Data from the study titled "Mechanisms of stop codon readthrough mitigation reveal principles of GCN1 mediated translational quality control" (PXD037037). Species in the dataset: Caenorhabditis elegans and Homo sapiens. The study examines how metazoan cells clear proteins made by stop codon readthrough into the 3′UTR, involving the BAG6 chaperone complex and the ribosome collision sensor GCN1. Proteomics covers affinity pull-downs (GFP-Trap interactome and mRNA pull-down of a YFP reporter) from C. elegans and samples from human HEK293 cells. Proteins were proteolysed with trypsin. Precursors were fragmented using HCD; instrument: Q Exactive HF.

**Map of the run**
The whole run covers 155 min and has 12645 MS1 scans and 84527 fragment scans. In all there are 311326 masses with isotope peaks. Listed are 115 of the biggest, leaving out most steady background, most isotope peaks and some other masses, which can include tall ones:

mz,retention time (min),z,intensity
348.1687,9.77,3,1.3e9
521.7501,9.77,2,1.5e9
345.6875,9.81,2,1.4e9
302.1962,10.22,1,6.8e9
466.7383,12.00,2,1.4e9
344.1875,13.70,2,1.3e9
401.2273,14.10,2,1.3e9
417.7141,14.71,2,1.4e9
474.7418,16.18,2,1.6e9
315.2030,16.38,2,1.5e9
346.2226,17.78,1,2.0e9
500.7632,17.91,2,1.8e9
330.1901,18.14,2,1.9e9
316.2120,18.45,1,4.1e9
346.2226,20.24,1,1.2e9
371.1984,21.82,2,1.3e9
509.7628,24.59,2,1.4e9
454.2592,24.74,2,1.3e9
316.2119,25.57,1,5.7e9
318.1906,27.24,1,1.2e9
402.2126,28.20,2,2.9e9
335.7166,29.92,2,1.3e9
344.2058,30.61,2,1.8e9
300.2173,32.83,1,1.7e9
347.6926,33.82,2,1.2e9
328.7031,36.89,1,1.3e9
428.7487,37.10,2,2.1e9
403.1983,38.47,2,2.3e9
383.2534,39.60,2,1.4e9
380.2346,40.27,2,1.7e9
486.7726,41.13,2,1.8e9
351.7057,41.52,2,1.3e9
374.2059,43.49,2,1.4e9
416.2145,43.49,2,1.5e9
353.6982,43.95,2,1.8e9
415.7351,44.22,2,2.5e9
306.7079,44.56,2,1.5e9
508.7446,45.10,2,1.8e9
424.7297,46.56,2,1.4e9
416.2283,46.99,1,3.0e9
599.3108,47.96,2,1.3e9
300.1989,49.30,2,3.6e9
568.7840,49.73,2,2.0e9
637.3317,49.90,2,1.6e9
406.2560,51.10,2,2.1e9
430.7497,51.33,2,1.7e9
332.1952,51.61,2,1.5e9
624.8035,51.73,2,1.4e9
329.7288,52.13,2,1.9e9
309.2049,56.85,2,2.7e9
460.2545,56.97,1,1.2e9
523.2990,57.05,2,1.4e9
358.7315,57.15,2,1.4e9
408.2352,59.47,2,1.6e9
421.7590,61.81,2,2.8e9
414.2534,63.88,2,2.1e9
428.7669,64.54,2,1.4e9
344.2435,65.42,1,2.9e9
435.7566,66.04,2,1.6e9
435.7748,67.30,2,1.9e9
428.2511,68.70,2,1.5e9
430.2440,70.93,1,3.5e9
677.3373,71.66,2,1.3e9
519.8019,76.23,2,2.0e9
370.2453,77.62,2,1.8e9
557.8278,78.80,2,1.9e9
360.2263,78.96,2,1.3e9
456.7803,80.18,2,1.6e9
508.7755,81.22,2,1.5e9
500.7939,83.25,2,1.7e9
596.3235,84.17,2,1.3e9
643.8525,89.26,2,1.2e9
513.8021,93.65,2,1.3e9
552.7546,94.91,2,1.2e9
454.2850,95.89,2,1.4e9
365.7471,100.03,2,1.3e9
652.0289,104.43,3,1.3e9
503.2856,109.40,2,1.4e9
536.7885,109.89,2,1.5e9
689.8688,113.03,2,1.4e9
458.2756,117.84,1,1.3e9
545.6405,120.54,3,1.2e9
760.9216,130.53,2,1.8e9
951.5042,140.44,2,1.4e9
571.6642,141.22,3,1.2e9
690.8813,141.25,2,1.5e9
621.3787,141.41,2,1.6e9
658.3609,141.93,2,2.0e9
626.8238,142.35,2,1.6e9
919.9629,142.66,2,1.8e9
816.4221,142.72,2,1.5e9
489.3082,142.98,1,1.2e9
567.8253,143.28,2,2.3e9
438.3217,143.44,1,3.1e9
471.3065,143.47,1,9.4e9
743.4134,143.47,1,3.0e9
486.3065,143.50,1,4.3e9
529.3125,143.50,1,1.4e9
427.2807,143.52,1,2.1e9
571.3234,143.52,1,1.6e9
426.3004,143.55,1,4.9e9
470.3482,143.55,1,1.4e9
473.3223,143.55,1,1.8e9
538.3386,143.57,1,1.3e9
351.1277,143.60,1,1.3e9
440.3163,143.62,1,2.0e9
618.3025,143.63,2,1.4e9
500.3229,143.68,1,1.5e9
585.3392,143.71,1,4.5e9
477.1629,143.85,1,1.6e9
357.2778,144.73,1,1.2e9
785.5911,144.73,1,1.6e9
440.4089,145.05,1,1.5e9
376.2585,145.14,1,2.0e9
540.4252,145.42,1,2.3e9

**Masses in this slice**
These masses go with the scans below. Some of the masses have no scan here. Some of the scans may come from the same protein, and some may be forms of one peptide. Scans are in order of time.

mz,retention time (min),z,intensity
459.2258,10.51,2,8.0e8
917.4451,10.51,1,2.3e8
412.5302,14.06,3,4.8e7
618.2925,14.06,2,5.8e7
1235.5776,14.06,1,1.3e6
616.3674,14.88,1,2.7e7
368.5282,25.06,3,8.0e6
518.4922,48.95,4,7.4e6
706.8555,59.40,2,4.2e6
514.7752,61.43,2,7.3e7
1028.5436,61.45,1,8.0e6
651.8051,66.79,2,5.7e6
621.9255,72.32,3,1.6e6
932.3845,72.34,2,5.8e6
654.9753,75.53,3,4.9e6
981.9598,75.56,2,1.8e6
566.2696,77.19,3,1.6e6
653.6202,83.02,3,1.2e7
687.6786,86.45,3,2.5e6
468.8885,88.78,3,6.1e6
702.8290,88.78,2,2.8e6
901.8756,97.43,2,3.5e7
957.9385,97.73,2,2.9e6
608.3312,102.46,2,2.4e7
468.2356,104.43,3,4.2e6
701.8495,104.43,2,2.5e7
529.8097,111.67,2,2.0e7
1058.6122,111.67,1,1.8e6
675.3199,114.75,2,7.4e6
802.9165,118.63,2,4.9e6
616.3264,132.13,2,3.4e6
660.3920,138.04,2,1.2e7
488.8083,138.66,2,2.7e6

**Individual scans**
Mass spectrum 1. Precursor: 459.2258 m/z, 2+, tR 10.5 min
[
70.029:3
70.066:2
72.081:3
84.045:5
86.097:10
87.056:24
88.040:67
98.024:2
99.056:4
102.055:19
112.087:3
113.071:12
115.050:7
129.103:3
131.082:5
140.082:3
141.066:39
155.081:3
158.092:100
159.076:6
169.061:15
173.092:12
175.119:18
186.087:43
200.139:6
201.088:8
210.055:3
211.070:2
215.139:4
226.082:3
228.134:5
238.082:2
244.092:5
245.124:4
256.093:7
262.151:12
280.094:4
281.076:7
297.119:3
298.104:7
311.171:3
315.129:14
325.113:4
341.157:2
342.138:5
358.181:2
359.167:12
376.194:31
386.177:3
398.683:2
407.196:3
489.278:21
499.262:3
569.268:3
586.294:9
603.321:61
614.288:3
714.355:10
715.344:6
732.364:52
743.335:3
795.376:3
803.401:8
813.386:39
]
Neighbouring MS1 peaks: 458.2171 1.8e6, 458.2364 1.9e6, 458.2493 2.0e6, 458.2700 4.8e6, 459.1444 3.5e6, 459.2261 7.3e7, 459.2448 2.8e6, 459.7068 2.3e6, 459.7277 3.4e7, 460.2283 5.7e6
Interpreted peaks:
84.05,immonium E-H2O
86.10,immonium L/I
87.06,a(1)
102.06,immonium E
112.09,immonium R-NH3
158.09,a(2)
169.06,b(2)-NH3
173.09,AE-CO internal
175.12,y(1)
186.09,b(2)
200.14,NI-CO internal
201.09,AE internal
226.08,EN-H2O internal
228.13,NI internal
244.09,EN internal
245.12,y(2)-NH3
262.15,y(2)
297.12,b(3)-H2O
298.10,b(3)-NH3
315.13,b(3)
358.18,y(3)-H2O
359.17,y(3)-NH3
376.19,y(3)
489.28,y(4)
586.29,y(5)-NH3
603.32,y(5)
714.36,y(6)-H2O
715.34,y(6)-NH3
732.36,y(6)
743.34,b(7)
803.40,y(7)
Best candidate: NAENINSR
ID confidence: 99%
Competing matches: none close
From: Large ribosomal subunit protein eL30 (rpl-30, Q9XWS4)

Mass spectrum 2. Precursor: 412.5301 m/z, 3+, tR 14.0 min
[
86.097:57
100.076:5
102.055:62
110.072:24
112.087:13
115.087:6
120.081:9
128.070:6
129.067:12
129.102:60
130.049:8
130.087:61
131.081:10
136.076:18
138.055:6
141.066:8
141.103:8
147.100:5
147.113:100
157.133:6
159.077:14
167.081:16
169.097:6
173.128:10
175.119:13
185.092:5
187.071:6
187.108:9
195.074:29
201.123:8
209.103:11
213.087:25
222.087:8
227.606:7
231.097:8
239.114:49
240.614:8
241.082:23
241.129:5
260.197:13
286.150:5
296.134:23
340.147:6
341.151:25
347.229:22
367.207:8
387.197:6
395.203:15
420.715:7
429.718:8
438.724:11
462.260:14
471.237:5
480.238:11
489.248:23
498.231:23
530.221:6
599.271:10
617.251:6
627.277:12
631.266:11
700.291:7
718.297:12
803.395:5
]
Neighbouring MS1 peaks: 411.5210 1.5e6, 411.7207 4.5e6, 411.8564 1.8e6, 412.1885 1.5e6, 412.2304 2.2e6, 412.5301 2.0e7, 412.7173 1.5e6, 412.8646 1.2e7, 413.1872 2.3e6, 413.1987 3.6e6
Interpreted peaks:
86.10,immonium L/I
102.06,a(1)
112.09,immonium R-NH3
129.10,y(1)-H2O
130.09,y(1)-NH3
147.11,y(1)
173.13,SI-CO internal
201.12,SI internal
231.10,a(2)
241.08,b(2)-H2O
260.20,y(2)
286.15,RE internal
347.23,y(3)
387.20,ETR internal
429.72,y(7)-H2O 2+
438.72,y(7) 2+
462.26,y(4)
480.24,y(8)-H2O 2+
489.25,y(8) 2+
498.23,b(4)-H2O
530.22,REED internal
627.28,b(5)-H2O
Best candidate: EETREEDSIK
ID confidence: 99%
Competing matches: none close
From: Endoplasmin homolog (enpl-1, Q22235)

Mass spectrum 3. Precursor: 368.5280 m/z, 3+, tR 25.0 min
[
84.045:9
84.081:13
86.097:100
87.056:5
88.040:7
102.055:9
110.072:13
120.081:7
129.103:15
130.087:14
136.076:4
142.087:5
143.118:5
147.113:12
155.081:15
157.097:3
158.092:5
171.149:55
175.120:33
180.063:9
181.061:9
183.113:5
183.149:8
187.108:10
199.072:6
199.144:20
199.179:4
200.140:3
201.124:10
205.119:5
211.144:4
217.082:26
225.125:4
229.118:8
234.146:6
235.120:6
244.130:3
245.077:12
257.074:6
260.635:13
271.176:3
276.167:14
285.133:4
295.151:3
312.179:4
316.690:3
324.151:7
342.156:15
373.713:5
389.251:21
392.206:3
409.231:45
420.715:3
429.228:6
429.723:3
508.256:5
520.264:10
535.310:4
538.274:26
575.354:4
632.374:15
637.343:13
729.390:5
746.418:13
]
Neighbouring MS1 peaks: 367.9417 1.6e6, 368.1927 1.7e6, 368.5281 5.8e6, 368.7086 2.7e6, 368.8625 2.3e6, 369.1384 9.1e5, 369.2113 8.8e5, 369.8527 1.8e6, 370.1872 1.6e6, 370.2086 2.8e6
Interpreted peaks:
84.05,immonium E-H2O
86.10,immonium L/I
87.06,immonium N
88.04,immonium D
102.06,immonium E
158.09,y(1)-NH3
175.12,y(1)
201.12,a(2)
229.12,b(2)
276.17,y(2)
316.69,y(5) 2+
373.71,y(6) 2+
389.25,y(3)
429.23,y(7)-H2O 2+
429.72,y(7)-NH3 2+
575.35,y(4)
632.37,y(5)
729.39,y(6)-NH3
746.42,y(6)
Best candidate: IDENGK[Carboxymethyl]ITR
ID confidence: 75%
Competing matches: none close
From: Ubiquitin-like protein 1-ribosomal protein eS31 fusion protein (rps-27A, P37165), if the peptide is right

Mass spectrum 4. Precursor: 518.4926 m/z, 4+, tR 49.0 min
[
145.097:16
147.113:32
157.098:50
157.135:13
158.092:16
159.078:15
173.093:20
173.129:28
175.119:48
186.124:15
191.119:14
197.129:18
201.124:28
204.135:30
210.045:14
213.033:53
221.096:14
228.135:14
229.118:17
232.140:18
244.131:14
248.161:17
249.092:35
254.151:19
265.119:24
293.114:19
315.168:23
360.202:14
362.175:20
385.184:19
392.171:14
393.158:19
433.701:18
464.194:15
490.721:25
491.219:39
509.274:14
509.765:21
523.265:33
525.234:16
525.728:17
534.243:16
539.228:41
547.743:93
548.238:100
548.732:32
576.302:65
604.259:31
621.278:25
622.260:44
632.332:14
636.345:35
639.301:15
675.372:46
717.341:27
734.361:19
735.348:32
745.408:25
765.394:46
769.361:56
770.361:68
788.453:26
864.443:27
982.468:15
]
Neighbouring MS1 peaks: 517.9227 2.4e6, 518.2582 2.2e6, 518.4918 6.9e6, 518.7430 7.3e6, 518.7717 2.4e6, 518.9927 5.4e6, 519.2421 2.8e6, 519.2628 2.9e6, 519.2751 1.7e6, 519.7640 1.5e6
Interpreted peaks:
158.09,y(1)-NH3
159.08,b(2)
175.12,y(1)
232.14,y(2)
392.17,y(3)
433.70,b(8) 2+
490.72,b(9) 2+
539.23,b(10)-H2O 2+
548.24,b(10) 2+
604.26,y(6)-NH3
621.28,y(6)
717.34,y(7)-NH3
734.36,y(7)
Best candidate: TGVHHYNGNN[Deamidated]IELGTAC[Carbamidomethyl]GR
ID confidence: 20%
Competing matches: TGVHHYN[Deamidated]GNNIELGTAC[Carbamidomethyl]GR, 5%; TGVHHYNGN[Deamidated]NIELGTAC[Carbamidomethyl]GR, 5%
The doubt is over which residue is modified.
From: Large ribosomal subunit protein eL30 (rpl-30, Q9XWS4), if the peptide is right

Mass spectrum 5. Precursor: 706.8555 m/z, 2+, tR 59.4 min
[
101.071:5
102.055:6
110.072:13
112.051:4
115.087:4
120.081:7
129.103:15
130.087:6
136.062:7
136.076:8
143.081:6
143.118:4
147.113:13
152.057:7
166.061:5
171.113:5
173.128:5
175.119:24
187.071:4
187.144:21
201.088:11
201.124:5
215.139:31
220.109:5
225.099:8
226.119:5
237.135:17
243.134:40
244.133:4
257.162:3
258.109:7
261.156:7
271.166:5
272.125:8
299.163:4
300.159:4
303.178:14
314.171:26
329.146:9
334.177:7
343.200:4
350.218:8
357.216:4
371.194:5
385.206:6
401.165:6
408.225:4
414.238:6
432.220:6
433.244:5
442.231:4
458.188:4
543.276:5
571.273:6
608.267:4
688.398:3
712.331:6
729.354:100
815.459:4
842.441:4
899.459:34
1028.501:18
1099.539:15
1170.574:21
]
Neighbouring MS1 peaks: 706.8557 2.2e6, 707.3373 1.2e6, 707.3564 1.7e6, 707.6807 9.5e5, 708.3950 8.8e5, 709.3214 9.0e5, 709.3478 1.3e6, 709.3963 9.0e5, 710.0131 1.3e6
Interpreted peaks:
101.07,immonium Q
102.06,immonium E
115.09,AA-CO internal
143.08,AA internal
143.12,GI-CO internal
171.11,GI internal
175.12,y(1)
187.07,EG internal
201.09,EA internal
215.14,a(2)
243.13,b(2)
258.11,EQ internal
272.13,EAA internal
303.18,y(2)
314.17,b(3)
329.15,AAEG internal
357.22,a(4)
371.19,AEGI internal
385.21,b(4)
401.17,EAAE internal
432.22,y(3)
458.19,AEEQ internal
543.28,a(6)
571.27,b(6)
712.33,y(6)-NH3
729.35,y(6)
842.44,y(7)
899.46,y(8)
1028.50,y(9)
1099.54,y(10)
1170.57,y(11)
Best candidate: IEAAEGIPAEEQR
ID confidence: 99%
Competing matches: none close
From: Ubiquitin-like protein 1-ribosomal protein eS31 fusion protein (rps-27A, P37165)

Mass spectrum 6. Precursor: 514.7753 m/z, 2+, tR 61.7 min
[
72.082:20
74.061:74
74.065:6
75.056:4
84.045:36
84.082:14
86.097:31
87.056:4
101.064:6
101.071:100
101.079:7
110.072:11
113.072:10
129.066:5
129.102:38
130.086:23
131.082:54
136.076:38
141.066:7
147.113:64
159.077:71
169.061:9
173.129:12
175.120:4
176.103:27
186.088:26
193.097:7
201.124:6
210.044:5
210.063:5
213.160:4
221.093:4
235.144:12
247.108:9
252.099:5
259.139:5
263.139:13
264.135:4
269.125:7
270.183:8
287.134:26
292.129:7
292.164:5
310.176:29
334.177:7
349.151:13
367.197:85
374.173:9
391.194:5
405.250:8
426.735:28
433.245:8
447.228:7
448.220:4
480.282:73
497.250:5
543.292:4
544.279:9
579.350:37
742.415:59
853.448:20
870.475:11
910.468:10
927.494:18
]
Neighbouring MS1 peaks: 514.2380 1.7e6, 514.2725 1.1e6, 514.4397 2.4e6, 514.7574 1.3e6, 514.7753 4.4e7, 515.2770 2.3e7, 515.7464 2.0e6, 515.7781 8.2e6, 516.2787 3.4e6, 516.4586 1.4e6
Interpreted peaks:
72.08,immonium V
74.06,a(1)
84.05,immonium Q-NH3
84.08,immonium K-NH3
86.10,immonium L/I
101.07,immonium Q
129.10,y(1)-H2O
130.09,y(1)-NH3
131.08,a(2)
136.08,immonium Y
141.07,b(2)-H2O
147.11,y(1)
159.08,b(2)
186.09,GQ internal
193.10,GY-CO internal
213.16,VL internal
221.09,GY internal
235.14,YV-CO internal
259.14,a(3)
263.14,YV internal
264.14,QY-CO internal
269.13,b(3)-H2O
270.18,VLG internal
287.13,b(3)
292.13,QY internal
292.16,y(2)-H2O
310.18,y(2)
334.18,LGY internal
349.15,GQY internal
367.20,y(3)
433.25,YVLG internal
448.22,GQYV internal
480.28,y(4)
579.35,y(5)
742.42,y(6)
853.45,y(7)-NH3
870.48,y(7)
910.47,y(8)-NH3
927.49,y(8)
Best candidate: TGQYVLGYK
ID confidence: 99%
Competing matches: none close
From: Large ribosomal subunit protein eL30 (rpl-30, Q9XWS4)

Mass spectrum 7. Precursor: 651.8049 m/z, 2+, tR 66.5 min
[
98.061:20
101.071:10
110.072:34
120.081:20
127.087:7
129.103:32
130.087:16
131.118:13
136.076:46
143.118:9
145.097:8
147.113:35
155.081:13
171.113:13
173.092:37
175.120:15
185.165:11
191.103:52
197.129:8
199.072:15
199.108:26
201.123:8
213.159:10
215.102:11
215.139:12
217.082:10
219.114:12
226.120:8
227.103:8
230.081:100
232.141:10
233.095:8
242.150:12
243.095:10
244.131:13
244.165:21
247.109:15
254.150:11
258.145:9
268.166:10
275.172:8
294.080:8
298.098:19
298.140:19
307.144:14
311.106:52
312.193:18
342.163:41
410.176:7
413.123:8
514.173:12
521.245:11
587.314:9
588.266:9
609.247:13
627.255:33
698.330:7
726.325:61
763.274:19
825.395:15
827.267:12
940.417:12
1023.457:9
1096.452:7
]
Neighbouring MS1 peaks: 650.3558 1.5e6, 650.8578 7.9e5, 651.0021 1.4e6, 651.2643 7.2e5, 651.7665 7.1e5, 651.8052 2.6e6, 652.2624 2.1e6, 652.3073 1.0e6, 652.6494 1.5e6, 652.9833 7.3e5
Interpreted peaks:
110.07,immonium H
173.09,y(2)-H2O
191.10,y(2)
244.13,y(3)-H2O
298.10,b(2)
413.12,b(3)
514.17,b(4)
521.25,b(9) 2+
609.25,b(5)-H2O
627.26,b(5)
698.33,a(6)
726.33,b(6)
825.40,b(7)
940.42,b(8)
1023.46,b(9)-H2O
Best candidate: C[Carbamidomethyl]HDTLVVDTATA
ID confidence: 99%
Competing matches: none close
From: Ubiquitin-like protein 1-ribosomal protein eS31 fusion protein (rps-27A, P37165)

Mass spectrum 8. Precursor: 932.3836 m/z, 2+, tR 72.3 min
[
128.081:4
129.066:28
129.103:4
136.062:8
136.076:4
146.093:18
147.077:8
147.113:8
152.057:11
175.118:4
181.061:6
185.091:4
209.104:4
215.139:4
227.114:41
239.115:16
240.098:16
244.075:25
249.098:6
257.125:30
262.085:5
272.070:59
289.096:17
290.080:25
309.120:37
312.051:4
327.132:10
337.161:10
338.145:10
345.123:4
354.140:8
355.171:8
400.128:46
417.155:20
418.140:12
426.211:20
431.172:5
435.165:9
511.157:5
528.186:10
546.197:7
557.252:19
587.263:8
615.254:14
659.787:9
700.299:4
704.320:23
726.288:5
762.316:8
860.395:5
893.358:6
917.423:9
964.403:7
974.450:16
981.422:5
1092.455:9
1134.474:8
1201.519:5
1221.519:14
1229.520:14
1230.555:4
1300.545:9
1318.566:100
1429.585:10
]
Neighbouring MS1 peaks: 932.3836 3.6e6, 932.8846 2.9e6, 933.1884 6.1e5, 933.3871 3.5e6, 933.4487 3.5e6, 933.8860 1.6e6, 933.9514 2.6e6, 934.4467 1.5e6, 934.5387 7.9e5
Interpreted peaks:
185.09,PS internal
209.10,y(2)-H2O
227.11,y(2)
257.13,QQ internal
262.09,a(2)
272.07,b(2)-H2O
289.10,C[Carbamidomethyl]Q internal
290.08,b(2)
337.16,y(3)-H2O
338.15,y(3)-NH3
345.12,PSC[Carbamidomethyl] internal
355.17,y(3)
400.13,b(3)-H2O
417.16,C[Carbamidomethyl]QQ internal
418.14,b(3)
426.21,y(4)
528.19,b(4)-H2O
546.20,b(4)
557.25,y(5)
659.79,y(13) 2+
704.32,y(6)
860.40,y(8)
917.42,y(9)
974.45,y(10)
1134.47,y(11)
1221.52,y(12)
1300.55,y(13)-H2O
1318.57,y(13)
1429.59,y(14)-NH3
Best candidate: EC[Carbamidomethyl]QQPSC[Carbamidomethyl]GGGVFMAQHA
ID confidence: 99%
Competing matches: none close
From: Ubiquitin-like protein 1-ribosomal protein eS31 fusion protein (rps-27A, P37165)

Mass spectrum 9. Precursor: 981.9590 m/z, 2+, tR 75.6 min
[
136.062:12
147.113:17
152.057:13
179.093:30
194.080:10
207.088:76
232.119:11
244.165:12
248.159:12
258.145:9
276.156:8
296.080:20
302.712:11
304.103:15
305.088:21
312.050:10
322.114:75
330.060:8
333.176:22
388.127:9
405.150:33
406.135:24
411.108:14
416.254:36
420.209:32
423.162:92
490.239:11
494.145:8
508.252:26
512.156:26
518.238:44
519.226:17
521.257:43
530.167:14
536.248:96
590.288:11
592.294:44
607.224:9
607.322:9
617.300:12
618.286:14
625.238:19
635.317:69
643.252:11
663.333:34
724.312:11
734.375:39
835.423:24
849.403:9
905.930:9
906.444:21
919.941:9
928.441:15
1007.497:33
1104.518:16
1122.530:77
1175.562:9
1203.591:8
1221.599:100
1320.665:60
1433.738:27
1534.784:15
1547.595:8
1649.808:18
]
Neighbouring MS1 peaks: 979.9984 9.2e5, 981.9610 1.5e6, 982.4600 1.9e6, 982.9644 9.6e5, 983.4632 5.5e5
Interpreted peaks:
147.11,y(1)
258.15,y(2)-H2O
276.16,y(2)
296.08,b(2)-H2O
333.18,y(3)
411.11,b(3)-H2O
420.21,y(4)
512.16,b(4)-H2O
521.26,y(5)
530.17,b(4)
592.29,y(6)
625.24,b(5)-H2O
643.25,b(5)
663.33,y(7)
724.31,b(6)-H2O
734.38,y(8)
835.42,y(9)
906.44,y(10)
1007.50,y(11)
1104.52,y(12)-H2O
1122.53,y(12)
1203.59,y(13)-H2O
1221.60,y(13)
1320.67,y(14)
1433.74,y(15)
1534.78,y(16)
1649.81,y(17)
Best candidate: C[Carbamidomethyl]H[Oxidation]DTLVVDTATAAATSGEK
ID confidence: 90%
Competing matches: none close
From: Ubiquitin-like protein 1-ribosomal protein eS31 fusion protein (rps-27A, P37165)

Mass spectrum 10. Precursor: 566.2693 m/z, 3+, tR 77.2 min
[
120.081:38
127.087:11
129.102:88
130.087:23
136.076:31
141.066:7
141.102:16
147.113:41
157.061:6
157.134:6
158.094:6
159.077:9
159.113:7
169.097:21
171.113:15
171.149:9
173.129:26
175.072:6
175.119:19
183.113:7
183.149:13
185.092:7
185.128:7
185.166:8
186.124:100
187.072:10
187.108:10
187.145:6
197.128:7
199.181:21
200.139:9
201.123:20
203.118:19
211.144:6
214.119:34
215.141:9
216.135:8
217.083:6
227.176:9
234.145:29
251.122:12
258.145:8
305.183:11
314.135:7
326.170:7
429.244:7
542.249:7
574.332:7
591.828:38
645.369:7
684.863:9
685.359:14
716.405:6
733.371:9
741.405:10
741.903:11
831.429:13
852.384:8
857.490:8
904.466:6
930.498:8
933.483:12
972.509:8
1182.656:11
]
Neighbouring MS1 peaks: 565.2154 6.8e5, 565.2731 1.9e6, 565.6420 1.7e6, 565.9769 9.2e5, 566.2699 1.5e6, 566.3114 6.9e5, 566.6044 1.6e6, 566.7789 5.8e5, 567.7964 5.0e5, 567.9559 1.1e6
Interpreted peaks: no assignments
Best candidate: no peptide assigned

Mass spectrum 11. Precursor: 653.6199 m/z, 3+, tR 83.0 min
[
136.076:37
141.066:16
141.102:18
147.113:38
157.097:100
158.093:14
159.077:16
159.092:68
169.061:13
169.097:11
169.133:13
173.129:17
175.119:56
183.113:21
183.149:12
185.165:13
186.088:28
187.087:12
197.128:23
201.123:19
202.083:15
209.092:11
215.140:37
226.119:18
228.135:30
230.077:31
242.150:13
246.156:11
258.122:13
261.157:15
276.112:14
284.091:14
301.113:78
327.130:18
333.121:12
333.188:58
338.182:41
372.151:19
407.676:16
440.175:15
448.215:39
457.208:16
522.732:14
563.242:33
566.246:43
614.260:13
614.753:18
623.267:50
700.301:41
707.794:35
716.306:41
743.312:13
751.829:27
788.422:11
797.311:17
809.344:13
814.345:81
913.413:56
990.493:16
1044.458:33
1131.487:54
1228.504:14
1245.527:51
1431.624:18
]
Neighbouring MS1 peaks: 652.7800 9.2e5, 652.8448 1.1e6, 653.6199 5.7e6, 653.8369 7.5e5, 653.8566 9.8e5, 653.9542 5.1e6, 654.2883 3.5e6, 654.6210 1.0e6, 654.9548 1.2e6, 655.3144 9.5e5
Interpreted peaks:
141.07,SA-H2O internal
157.10,b(2)
158.09,y(1)-NH3
159.08,SA internal
159.09,immonium W
175.12,y(1)
186.09,AN internal
202.08,NS internal
228.14,b(3)
230.08,ND internal
246.16,y(2)
258.12,AW internal
301.11,AND internal
333.12,NSM internal
333.19,y(3)
372.15,ANDA internal
407.68,y(7) 2+
440.18,b(5)-NH3
448.22,y(4)
457.21,b(5)
522.73,y(9) 2+
563.24,y(5)
566.25,y(10) 2+
614.26,y(11)-H2O 2+
614.75,y(11)-NH3 2+
623.27,y(11) 2+
700.30,y(6)
707.79,y(12)-NH3 2+
716.31,y(12) 2+
743.31,y(13)-NH3 2+
751.83,y(13) 2+
797.31,y(7)-NH3
809.34,y(14) 2+
814.35,y(7)
913.41,y(8)
1044.46,y(9)
1131.49,y(10)
1228.50,y(11)-NH3
1245.53,y(11)
Best candidate: GVANDAWNSMVNHDDSAR
ID confidence: 99%
Competing matches: none close
From: Putative cuticle collagen 80 (col-80, Q09456)

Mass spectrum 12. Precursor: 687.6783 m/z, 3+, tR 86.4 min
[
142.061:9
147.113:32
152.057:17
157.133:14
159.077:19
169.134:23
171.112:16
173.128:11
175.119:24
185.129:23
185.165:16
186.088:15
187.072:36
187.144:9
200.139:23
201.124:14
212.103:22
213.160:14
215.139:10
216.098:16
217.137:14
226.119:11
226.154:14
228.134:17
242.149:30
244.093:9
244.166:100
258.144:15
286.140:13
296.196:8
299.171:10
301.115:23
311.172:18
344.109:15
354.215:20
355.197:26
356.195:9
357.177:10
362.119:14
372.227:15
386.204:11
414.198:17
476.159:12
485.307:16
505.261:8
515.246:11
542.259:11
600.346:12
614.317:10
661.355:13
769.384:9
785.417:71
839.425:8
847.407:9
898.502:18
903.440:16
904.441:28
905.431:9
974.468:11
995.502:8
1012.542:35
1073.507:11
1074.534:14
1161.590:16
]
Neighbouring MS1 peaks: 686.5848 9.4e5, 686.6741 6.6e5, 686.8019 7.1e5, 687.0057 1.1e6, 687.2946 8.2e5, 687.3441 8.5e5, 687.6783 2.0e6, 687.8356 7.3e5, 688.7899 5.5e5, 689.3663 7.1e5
Interpreted peaks:
147.11,y(1)
159.08,a(2)
187.07,b(2)
258.14,a(3)
286.14,b(3)
505.26,y(4)
661.36,y(6)
839.43,y(17) 2+
847.41,y(8)
904.44,y(9)
1074.53,y(11)
1161.59,y(12)
Best candidate: DAVPTSTQVSGIGADGVQTEK isolated at M+1
ID confidence: 99%
Competing matches: none close
From: CDC50 family protein chat-1 (chat-1, H2L0H3)

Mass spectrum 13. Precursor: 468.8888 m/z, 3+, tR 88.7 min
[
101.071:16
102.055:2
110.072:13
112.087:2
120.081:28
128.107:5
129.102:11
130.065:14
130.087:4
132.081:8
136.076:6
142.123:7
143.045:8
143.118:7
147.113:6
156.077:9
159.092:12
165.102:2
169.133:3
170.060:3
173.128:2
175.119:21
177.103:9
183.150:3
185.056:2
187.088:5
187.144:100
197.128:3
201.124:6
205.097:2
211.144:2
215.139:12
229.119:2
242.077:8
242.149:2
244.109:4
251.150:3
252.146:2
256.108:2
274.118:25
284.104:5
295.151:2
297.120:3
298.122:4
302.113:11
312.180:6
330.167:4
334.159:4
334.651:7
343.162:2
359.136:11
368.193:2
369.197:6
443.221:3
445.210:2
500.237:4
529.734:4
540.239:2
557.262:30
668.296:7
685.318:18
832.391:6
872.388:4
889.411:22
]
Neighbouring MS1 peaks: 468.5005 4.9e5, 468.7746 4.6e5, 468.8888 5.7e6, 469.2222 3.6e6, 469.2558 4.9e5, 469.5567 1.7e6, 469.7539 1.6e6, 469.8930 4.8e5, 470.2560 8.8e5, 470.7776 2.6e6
Interpreted peaks:
101.07,immonium Q
110.07,immonium H
112.09,immonium R-NH3
120.08,immonium F
159.09,immonium W
175.12,y(1)
177.10,GF-CO internal
187.14,a(2)
197.13,b(2)-H2O
201.12,ID-CO internal
205.10,GF internal
215.14,b(2)
229.12,ID internal
244.11,WG internal
274.12,DW-CO internal
295.15,y(2)-NH3
302.11,DW internal
312.18,y(2)
330.17,b(3)
334.65,y(6)-NH3 2+
343.16,y(6) 2+
359.14,DWG internal
443.22,y(3)
445.21,y(8) 2+
500.24,y(4)
529.73,y(9)-NH3 2+
540.24,y(5)-NH3
557.26,y(5)
668.30,y(6)-NH3
685.32,y(6)
832.39,y(7)
872.39,y(8)-NH3
889.41,y(8)
Best candidate: TIDWGFQGGMHR
ID confidence: 99%
Competing matches: none close
From: Large ribosomal subunit protein uL3m (mrps-18C, P49404)

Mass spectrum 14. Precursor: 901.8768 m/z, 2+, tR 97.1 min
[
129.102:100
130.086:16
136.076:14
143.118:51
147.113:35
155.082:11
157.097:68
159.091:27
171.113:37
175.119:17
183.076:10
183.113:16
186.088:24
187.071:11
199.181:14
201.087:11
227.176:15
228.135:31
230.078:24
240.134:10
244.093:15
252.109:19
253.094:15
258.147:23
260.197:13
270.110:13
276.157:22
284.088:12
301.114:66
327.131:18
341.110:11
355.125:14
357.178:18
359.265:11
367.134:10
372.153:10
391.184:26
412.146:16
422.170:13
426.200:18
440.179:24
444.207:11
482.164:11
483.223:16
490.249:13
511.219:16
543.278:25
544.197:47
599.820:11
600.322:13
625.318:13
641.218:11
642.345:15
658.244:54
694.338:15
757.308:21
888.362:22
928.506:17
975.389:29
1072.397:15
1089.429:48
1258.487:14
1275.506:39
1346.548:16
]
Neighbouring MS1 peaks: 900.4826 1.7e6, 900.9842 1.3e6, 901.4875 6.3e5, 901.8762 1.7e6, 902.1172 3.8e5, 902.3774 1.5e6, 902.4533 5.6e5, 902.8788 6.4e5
Relative to scan 11, the neutral mass is about 156.10 Da lighter. Recurring here: scan 11's b(2) and b(3). Moved by the same mass: that scan's y(6) to 544.20 (y(5) here), y(7) to 658.24 (y(6) here), y(8) to 757.31 (y(7) here), y(9) to 888.36 (y(8) here), y(10) to 975.39 (y(9) here).
Interpreted peaks:
129.10,a(2)
143.12,VA-CO internal
157.10,b(2)
159.09,immonium W
171.11,VA internal
186.09,AN internal
187.07,DA internal
228.14,b(3)
230.08,ND internal
252.11,NH internal
253.09,HD internal
301.11,AND internal
367.13,NHD internal
372.15,ANDA internal
440.18,b(5)-NH3
482.16,NHDD internal
511.22,b(6)-NH3
544.20,y(5)
641.22,y(6)-NH3
658.24,y(6)
757.31,y(7)
888.36,y(8)
975.39,y(9)
1072.40,y(10)-NH3
1089.43,y(10)
1258.49,y(11)-NH3
1275.51,y(11)
1346.55,y(12)
Best candidate: GVANDAWNSMVNHDDSA
ID confidence: 99%
Competing matches: none close
From: Putative cuticle collagen 80 (col-80, Q09456)

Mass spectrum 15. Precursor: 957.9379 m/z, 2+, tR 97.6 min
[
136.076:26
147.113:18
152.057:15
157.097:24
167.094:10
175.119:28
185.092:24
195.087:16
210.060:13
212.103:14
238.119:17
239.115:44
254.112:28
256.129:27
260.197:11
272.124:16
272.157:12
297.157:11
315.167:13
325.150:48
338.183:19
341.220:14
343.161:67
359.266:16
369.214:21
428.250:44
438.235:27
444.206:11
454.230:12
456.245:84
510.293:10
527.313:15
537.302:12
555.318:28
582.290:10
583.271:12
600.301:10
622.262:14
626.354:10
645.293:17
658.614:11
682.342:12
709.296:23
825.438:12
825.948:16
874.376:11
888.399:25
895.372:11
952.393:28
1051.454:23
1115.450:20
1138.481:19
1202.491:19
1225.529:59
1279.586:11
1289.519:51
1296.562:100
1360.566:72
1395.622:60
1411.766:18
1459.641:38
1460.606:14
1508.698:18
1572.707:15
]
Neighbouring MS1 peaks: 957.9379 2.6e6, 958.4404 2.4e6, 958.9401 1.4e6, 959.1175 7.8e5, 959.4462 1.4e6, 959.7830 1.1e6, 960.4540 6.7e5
Interpreted peaks:
136.08,immonium Y
157.10,a(2)
175.12,y(1)
185.09,b(2)
238.12,PSA-H2O internal
254.11,b(3)-H2O
256.13,PSA internal
272.12,b(3)
315.17,a(4)
325.15,b(4)-H2O
343.16,b(4)
369.21,PSAL internal
428.25,a(5)
438.24,b(5)-H2O
456.25,b(5)
537.30,b(6)-H2O
555.32,b(6)
622.26,y(5)
626.35,b(7)
645.29,y(6)-CH4SO
709.30,y(6)
888.40,y(8)-CH4SO
895.37,y(7)
952.39,y(8)
1051.45,y(9)-CH4SO
1115.45,y(9)
1202.49,y(10)
1225.53,y(11)-CH4SO
1289.52,y(11)
1296.56,y(12)-CH4SO
1360.57,y(12)
1395.62,y(13)-CH4SO
1459.64,y(13)
1572.71,y(14)
Best candidate: SPSALVASSYGWSGNM[Oxidation]ER
ID confidence: 99%
Competing matches: none close
From: Endoplasmin homolog (enpl-1, Q22235)

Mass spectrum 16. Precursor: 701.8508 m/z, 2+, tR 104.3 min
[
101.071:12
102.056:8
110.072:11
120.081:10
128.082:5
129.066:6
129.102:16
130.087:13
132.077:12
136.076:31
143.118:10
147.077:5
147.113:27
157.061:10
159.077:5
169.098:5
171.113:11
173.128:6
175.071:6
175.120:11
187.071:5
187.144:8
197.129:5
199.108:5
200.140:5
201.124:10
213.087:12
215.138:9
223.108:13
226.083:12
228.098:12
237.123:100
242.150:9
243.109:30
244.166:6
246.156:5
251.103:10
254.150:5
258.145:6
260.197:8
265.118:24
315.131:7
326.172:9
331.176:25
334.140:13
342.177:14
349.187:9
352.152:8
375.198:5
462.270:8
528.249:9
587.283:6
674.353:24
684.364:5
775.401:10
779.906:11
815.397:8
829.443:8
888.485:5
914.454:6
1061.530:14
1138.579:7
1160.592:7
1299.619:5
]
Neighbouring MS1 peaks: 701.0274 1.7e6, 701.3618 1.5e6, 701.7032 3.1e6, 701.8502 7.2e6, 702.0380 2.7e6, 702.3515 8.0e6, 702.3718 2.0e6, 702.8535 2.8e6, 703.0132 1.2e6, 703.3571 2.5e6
Interpreted peaks:
101.07,immonium Q
102.06,immonium E
120.08,immonium F
175.12,y(1)
226.08,b(2)-NH3
243.11,b(2)
246.16,y(2)
342.18,b(3)
375.20,y(3)
587.28,y(5)
815.40,y(7)
914.45,y(8)
1061.53,y(9)
1160.59,y(10)
Best candidate: NQVFVDLPDEAR
ID confidence: 99%
Competing matches: none close
From: Schlafen-like protein 2 (tofu-2, Q19614)

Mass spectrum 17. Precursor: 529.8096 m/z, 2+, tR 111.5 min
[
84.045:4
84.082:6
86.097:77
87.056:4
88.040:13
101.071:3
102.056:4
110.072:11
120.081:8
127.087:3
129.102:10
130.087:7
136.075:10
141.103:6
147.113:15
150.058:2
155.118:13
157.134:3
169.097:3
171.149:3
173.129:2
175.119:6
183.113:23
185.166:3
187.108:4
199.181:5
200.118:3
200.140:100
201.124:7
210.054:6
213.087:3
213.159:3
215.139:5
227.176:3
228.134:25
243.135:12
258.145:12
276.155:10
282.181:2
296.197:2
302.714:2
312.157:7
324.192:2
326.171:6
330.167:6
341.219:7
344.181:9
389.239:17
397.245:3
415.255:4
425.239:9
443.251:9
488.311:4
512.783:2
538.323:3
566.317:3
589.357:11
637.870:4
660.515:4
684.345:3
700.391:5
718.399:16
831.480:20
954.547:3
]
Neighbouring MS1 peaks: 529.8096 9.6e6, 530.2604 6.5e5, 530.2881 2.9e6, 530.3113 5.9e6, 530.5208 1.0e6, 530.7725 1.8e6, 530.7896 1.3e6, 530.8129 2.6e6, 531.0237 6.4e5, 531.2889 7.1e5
Interpreted peaks:
84.05,immonium E-H2O
84.08,immonium K-NH3
86.10,immonium L/I
87.06,a(1)
102.06,immonium E
129.10,y(1)-H2O
130.09,y(1)-NH3
147.11,y(1)
173.13,TV-CO internal
183.11,TV-H2O internal
185.17,VI-CO internal
199.18,LL-CO internal
200.14,a(2)
201.12,TV internal
213.16,VI internal
215.14,LE-CO internal
227.18,LL internal
228.13,b(2)
243.14,LE internal
258.15,y(2)-H2O
276.16,y(2)
312.16,ETV-H2O internal
324.19,b(3)-NH3
326.17,LET-H2O internal
330.17,ETV internal
341.22,b(3)
344.18,LET internal
389.24,y(3)
443.25,LETV internal
488.31,y(4)
589.36,y(5)
700.39,y(6)-H2O
718.40,y(6)
831.48,y(7)
Best candidate: NLLETVIEK
ID confidence: 99%
Competing matches: none close
From: Large ribosomal subunit protein uL3m (mrps-18C, P49404)

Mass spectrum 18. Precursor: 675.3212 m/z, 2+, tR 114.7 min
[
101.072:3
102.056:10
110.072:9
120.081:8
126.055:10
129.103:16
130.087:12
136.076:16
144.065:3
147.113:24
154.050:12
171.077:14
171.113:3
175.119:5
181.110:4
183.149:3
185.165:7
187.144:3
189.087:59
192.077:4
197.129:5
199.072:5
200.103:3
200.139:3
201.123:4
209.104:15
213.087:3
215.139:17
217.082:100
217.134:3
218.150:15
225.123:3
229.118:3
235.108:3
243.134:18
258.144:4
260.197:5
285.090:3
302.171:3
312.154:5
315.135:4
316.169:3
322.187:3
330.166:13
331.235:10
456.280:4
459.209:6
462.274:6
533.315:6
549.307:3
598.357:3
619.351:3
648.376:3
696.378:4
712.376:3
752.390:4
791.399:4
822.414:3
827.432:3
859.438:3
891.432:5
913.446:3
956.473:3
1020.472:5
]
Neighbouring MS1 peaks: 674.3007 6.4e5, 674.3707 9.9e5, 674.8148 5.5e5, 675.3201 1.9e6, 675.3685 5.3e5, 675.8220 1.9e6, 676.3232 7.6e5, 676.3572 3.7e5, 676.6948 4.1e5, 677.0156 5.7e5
Interpreted peaks: no assignments
Best candidate: no reliable match

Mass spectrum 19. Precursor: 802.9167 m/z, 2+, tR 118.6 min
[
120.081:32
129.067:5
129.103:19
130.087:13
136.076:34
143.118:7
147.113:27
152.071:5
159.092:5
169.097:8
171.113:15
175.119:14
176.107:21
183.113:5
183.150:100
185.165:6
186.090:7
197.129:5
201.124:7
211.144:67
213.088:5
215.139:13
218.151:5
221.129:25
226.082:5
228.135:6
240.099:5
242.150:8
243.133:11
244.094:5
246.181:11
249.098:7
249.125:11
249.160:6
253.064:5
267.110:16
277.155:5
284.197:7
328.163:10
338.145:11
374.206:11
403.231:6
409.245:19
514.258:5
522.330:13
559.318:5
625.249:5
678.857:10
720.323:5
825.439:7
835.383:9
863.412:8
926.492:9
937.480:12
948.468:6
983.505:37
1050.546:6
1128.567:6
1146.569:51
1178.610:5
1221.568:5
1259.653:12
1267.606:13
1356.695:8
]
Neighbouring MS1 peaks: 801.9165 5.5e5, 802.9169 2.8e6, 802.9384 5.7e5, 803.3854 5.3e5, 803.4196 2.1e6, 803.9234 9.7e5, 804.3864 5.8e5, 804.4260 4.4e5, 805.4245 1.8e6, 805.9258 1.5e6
Interpreted peaks:
120.08,immonium F
129.10,y(1)-H2O
130.09,y(1)-NH3
136.08,immonium Y
147.11,y(1)
221.13,a(2)
246.18,y(2)
249.13,b(2)
328.16,b(3)-H2O
374.21,PLY internal
409.25,y(3)
522.33,y(4)
678.86,y(12) 2+
825.44,y(7)
926.49,y(8)
983.51,y(9)
1128.57,y(10)-H2O
1146.57,y(10)
1259.65,y(11)
1356.70,y(12)
Best candidate: FTPLYGTSTDIYVK
ID confidence: 99%
Competing matches: none close
From: TLDc domain-containing protein (CELE_Y39A3CL.4, A0A8S4QCF9)

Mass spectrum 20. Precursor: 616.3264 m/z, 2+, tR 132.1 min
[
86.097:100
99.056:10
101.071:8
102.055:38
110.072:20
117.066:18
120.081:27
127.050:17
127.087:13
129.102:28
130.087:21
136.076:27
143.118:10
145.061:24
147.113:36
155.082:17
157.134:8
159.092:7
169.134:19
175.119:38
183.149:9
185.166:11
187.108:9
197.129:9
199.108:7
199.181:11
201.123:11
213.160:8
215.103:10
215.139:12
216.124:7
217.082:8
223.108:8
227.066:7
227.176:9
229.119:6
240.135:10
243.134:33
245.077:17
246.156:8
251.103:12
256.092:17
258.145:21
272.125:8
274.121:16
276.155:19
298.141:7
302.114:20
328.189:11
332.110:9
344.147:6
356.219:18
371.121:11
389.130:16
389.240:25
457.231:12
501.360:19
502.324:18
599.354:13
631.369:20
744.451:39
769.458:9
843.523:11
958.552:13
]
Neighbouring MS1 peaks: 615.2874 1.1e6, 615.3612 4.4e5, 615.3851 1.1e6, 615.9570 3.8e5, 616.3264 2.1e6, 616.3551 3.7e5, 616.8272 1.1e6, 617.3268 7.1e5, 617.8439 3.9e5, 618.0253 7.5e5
Interpreted peaks:
86.10,immonium L/I
102.06,immonium E
117.07,a(2)
127.05,b(2)-H2O
129.10,y(1)-H2O
130.09,y(1)-NH3
145.06,b(2)
147.11,y(1)
256.09,b(3)-H2O
258.15,y(2)-H2O
276.16,y(2)
328.19,DVL internal
332.11,SED internal
344.15,EDV internal
356.22,LEI internal
371.12,b(4)-H2O
389.13,b(4)
389.24,y(3)
457.23,EDVL internal
502.32,y(4)
631.37,y(5)
744.45,y(6)
843.52,y(7)
958.55,y(8)
Best candidate: GSEDVLEILEK
ID confidence: 99%
Competing matches: none close
From: DRIM domain-containing protein (utp-20, Q19545)

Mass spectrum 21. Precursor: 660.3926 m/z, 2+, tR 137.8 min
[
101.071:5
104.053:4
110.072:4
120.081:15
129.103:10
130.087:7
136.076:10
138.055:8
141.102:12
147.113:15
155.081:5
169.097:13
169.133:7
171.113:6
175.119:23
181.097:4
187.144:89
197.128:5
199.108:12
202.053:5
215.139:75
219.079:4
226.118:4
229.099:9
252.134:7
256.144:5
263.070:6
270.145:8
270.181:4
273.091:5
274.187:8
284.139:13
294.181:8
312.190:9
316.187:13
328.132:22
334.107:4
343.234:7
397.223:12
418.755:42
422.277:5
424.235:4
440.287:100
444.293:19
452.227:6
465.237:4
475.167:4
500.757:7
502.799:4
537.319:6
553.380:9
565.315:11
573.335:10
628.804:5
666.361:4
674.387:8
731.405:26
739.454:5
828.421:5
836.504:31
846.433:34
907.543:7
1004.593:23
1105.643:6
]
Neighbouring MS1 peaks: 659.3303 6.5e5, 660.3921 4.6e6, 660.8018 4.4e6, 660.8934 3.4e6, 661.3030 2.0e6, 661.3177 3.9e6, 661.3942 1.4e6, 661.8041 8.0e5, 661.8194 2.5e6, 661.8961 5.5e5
Interpreted peaks:
129.10,y(1)-H2O
130.09,y(1)-NH3
141.10,PA-CO internal
147.11,y(1)
169.10,PA internal
171.11,TP-CO internal
181.10,TP-H2O internal
187.14,a(2)
197.13,b(2)-H2O
199.11,TP internal
215.14,b(2)
252.13,TPA-H2O internal
256.14,PW-CO internal
270.15,TPA internal
284.14,PW internal
294.18,PPV internal
312.19,LTP internal
316.19,b(3)
343.23,y(3)
397.22,PWL internal
418.76,y(7) 2+
422.28,y(4)-H2O
440.29,y(4)
452.23,PAPW internal
502.80,y(9) 2+
565.32,PAPWL internal
739.45,y(6)
836.50,y(7)
907.54,y(8)
1004.59,y(9)
1105.64,y(10)
Best candidate: TLTPAPWLPPVK
ID confidence: 99%
Competing matches: none close
From: Large ribosomal subunit protein uL3m (mrps-18C, P49404)

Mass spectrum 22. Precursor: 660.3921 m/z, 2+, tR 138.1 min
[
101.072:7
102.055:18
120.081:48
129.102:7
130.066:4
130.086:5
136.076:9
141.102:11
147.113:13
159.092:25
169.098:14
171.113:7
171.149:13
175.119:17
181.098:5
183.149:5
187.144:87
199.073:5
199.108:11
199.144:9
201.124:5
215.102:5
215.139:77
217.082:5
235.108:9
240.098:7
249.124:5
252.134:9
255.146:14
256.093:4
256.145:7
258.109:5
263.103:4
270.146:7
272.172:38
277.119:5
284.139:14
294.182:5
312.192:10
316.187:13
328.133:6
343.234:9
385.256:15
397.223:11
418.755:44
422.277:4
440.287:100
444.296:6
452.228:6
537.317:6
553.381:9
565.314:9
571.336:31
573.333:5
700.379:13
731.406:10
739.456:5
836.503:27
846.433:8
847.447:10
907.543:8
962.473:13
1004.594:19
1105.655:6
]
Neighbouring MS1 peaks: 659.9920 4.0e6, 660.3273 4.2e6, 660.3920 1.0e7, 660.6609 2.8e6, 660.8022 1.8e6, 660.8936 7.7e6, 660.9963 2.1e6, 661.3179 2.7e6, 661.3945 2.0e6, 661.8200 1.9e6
The same precursor as scan 21 and at about the same time. Shared peaks include that scan's y(1), y(3), y(4), y(6), y(7), y(7) 2+, y(8) and y(9).
Interpreted peaks:
129.10,y(1)-H2O
130.09,y(1)-NH3
141.10,PA-CO internal
147.11,y(1)
159.09,immonium W
169.10,PA internal
171.11,TP-CO internal
181.10,TP-H2O internal
187.14,a(2)
199.11,TP internal
215.14,b(2)
252.13,TPA-H2O internal
256.15,PW-CO internal
270.15,TPA internal
284.14,PW internal
294.18,PPV internal
312.19,LTP internal
316.19,b(3)
343.23,y(3)
397.22,PWL internal
418.76,y(7) 2+
422.28,y(4)-H2O
440.29,y(4)
452.23,PAPW internal
565.31,PAPWL internal
739.46,y(6)
836.50,y(7)
907.54,y(8)
1004.59,y(9)
Best candidate: TLTPAPWLPPVK
ID confidence: 99%
Competing matches: none close
From: Large ribosomal subunit protein uL3m (mrps-18C, P49404)
Looks chimeric with: VVEQGTSSEVDFEWIPR/3 at m/z 659.99, with y(1) 175.12, b(2) 199.14, y(2) 272.17, y(3) 385.26, y(4) 571.34, y(5) 700.38, y(6) 847.45, y(7) 962.47

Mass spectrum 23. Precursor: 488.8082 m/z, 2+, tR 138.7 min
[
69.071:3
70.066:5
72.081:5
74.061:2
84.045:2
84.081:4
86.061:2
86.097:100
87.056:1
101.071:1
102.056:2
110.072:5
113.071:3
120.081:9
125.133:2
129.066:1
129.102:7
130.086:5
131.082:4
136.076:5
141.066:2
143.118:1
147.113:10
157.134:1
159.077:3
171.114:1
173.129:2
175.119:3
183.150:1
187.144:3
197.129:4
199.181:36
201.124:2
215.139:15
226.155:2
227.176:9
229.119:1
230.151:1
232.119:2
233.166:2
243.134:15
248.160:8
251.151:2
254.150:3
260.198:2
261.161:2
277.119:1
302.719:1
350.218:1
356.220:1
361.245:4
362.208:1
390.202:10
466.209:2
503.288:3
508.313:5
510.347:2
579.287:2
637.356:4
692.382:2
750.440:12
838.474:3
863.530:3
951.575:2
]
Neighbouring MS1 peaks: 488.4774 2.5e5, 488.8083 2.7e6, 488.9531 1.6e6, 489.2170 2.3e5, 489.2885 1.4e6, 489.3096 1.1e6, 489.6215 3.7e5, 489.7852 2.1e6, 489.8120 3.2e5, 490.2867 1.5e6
Interpreted peaks:
74.06,immonium T
84.05,immonium E-H2O
84.08,immonium K-NH3
86.10,immonium L/I
102.06,immonium E
120.08,immonium F
129.10,y(1)-H2O
130.09,y(1)-NH3
147.11,y(1)
187.14,LT-CO internal
197.13,LT-H2O internal
199.18,a(2)
215.14,LT internal
227.18,b(2)
230.15,y(2)-H2O
233.17,FL-CO internal
243.13,LE internal
248.16,y(2)
261.16,FL internal
277.12,EF internal
356.22,ILE internal
361.25,y(3)
362.21,FLT internal
390.20,LEF internal
503.29,ILEF internal
508.31,y(4)
637.36,y(5)
750.44,y(6)
863.53,y(7)
Best candidate: IILEFLTK
ID confidence: 99%
Competing matches: none close
From: DRIM domain-containing protein (utp-20, Q19545)

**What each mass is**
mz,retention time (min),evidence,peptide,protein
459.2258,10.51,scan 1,NAENINSR,rpl-30
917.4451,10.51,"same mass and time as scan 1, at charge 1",NAENINSR,rpl-30
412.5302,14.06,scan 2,EETREEDSIK,enpl-1
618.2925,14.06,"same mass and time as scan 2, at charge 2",EETREEDSIK,enpl-1
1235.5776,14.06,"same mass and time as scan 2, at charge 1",EETREEDSIK,enpl-1
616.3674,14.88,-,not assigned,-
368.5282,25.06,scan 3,IDENGK[Carboxymethyl]ITR (uncertain),"rps-27A, if the peptide is right"
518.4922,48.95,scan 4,TGVHHYNGNN[Deamidated]IELGTAC[Carbamidomethyl]GR (only a guess),"rpl-30, if the peptide is right"
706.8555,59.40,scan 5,IEAAEGIPAEEQR,rps-27A
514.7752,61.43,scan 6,TGQYVLGYK,rpl-30
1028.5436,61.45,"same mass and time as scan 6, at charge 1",TGQYVLGYK,rpl-30
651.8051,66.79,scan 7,C[Carbamidomethyl]HDTLVVDTATA,rps-27A
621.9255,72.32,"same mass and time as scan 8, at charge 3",EC[Carbamidomethyl]QQPSC[Carbamidomethyl]GGGVFMAQHA,rps-27A
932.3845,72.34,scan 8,EC[Carbamidomethyl]QQPSC[Carbamidomethyl]GGGVFMAQHA,rps-27A
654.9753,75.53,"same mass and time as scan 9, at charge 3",C[Carbamidomethyl]H[Oxidation]DTLVVDTATAAATSGEK,rps-27A
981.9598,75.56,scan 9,C[Carbamidomethyl]H[Oxidation]DTLVVDTATAAATSGEK,rps-27A
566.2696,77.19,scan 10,not assigned,-
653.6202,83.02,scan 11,GVANDAWNSMVNHDDSAR,col-80
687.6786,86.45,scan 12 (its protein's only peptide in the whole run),DAVPTSTQVSGIGADGVQTEK isolated at M+1,chat-1 (rests on one peptide)
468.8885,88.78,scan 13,TIDWGFQGGMHR,mrps-18C
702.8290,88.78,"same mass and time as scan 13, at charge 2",TIDWGFQGGMHR,mrps-18C
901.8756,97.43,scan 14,GVANDAWNSMVNHDDSA,col-80
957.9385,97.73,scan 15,SPSALVASSYGWSGNM[Oxidation]ER,enpl-1
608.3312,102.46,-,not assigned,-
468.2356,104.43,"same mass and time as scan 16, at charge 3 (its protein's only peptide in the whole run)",NQVFVDLPDEAR,tofu-2 (rests on one peptide)
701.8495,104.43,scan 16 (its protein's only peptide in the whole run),NQVFVDLPDEAR,tofu-2 (rests on one peptide)
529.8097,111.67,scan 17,NLLETVIEK,mrps-18C
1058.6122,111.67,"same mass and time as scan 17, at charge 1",NLLETVIEK,mrps-18C
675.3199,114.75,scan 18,not assigned,-
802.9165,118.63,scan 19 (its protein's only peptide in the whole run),FTPLYGTSTDIYVK,TLDc domain-containing protein (A0A8S4QCF9) (rests on one peptide)
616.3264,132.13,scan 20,GSEDVLEILEK,utp-20
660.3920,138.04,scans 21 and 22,TLTPAPWLPPVK,mrps-18C
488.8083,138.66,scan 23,IILEFLTK,utp-20

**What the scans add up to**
- Scans 1 and 6: 2 peptides of Large ribosomal subunit protein eL30 (rpl-30, Q9XWS4). These scans cover residues 12-19 and 26-34 of its 115 residues. Scan 4 may belong here too.
- Scans 2 and 15: 2 peptides of Endoplasmin homolog (enpl-1, Q22235). These scans cover residues 36-45 and 620-637 of its 760 residues.
- Scans 5, 7, 8 and 9: 4 peptides of Ubiquitin-like protein 1-ribosomal protein eS31 fusion protein (rps-27A, P37165). These scans cover residues 28-40, 114-130 and 138-156 of its 163 residues. Scan 3 may belong here too.
- Scans 11 and 14: 2 peptides of Putative cuticle collagen 80 (col-80, Q09456). These scans cover residues 47-64 of its 317 residues.
- Scans 13, 17, 21 and 22: 3 peptides of Large ribosomal subunit protein uL3m (mrps-18C, P49404). These scans cover residues 38-49, 65-73 and 230-241 of its 403 residues.
- Scans 20 and 23: 2 peptides of DRIM domain-containing protein (utp-20, Q19545). These scans cover residues 559-569 and 1296-1303 of its 2637 residues.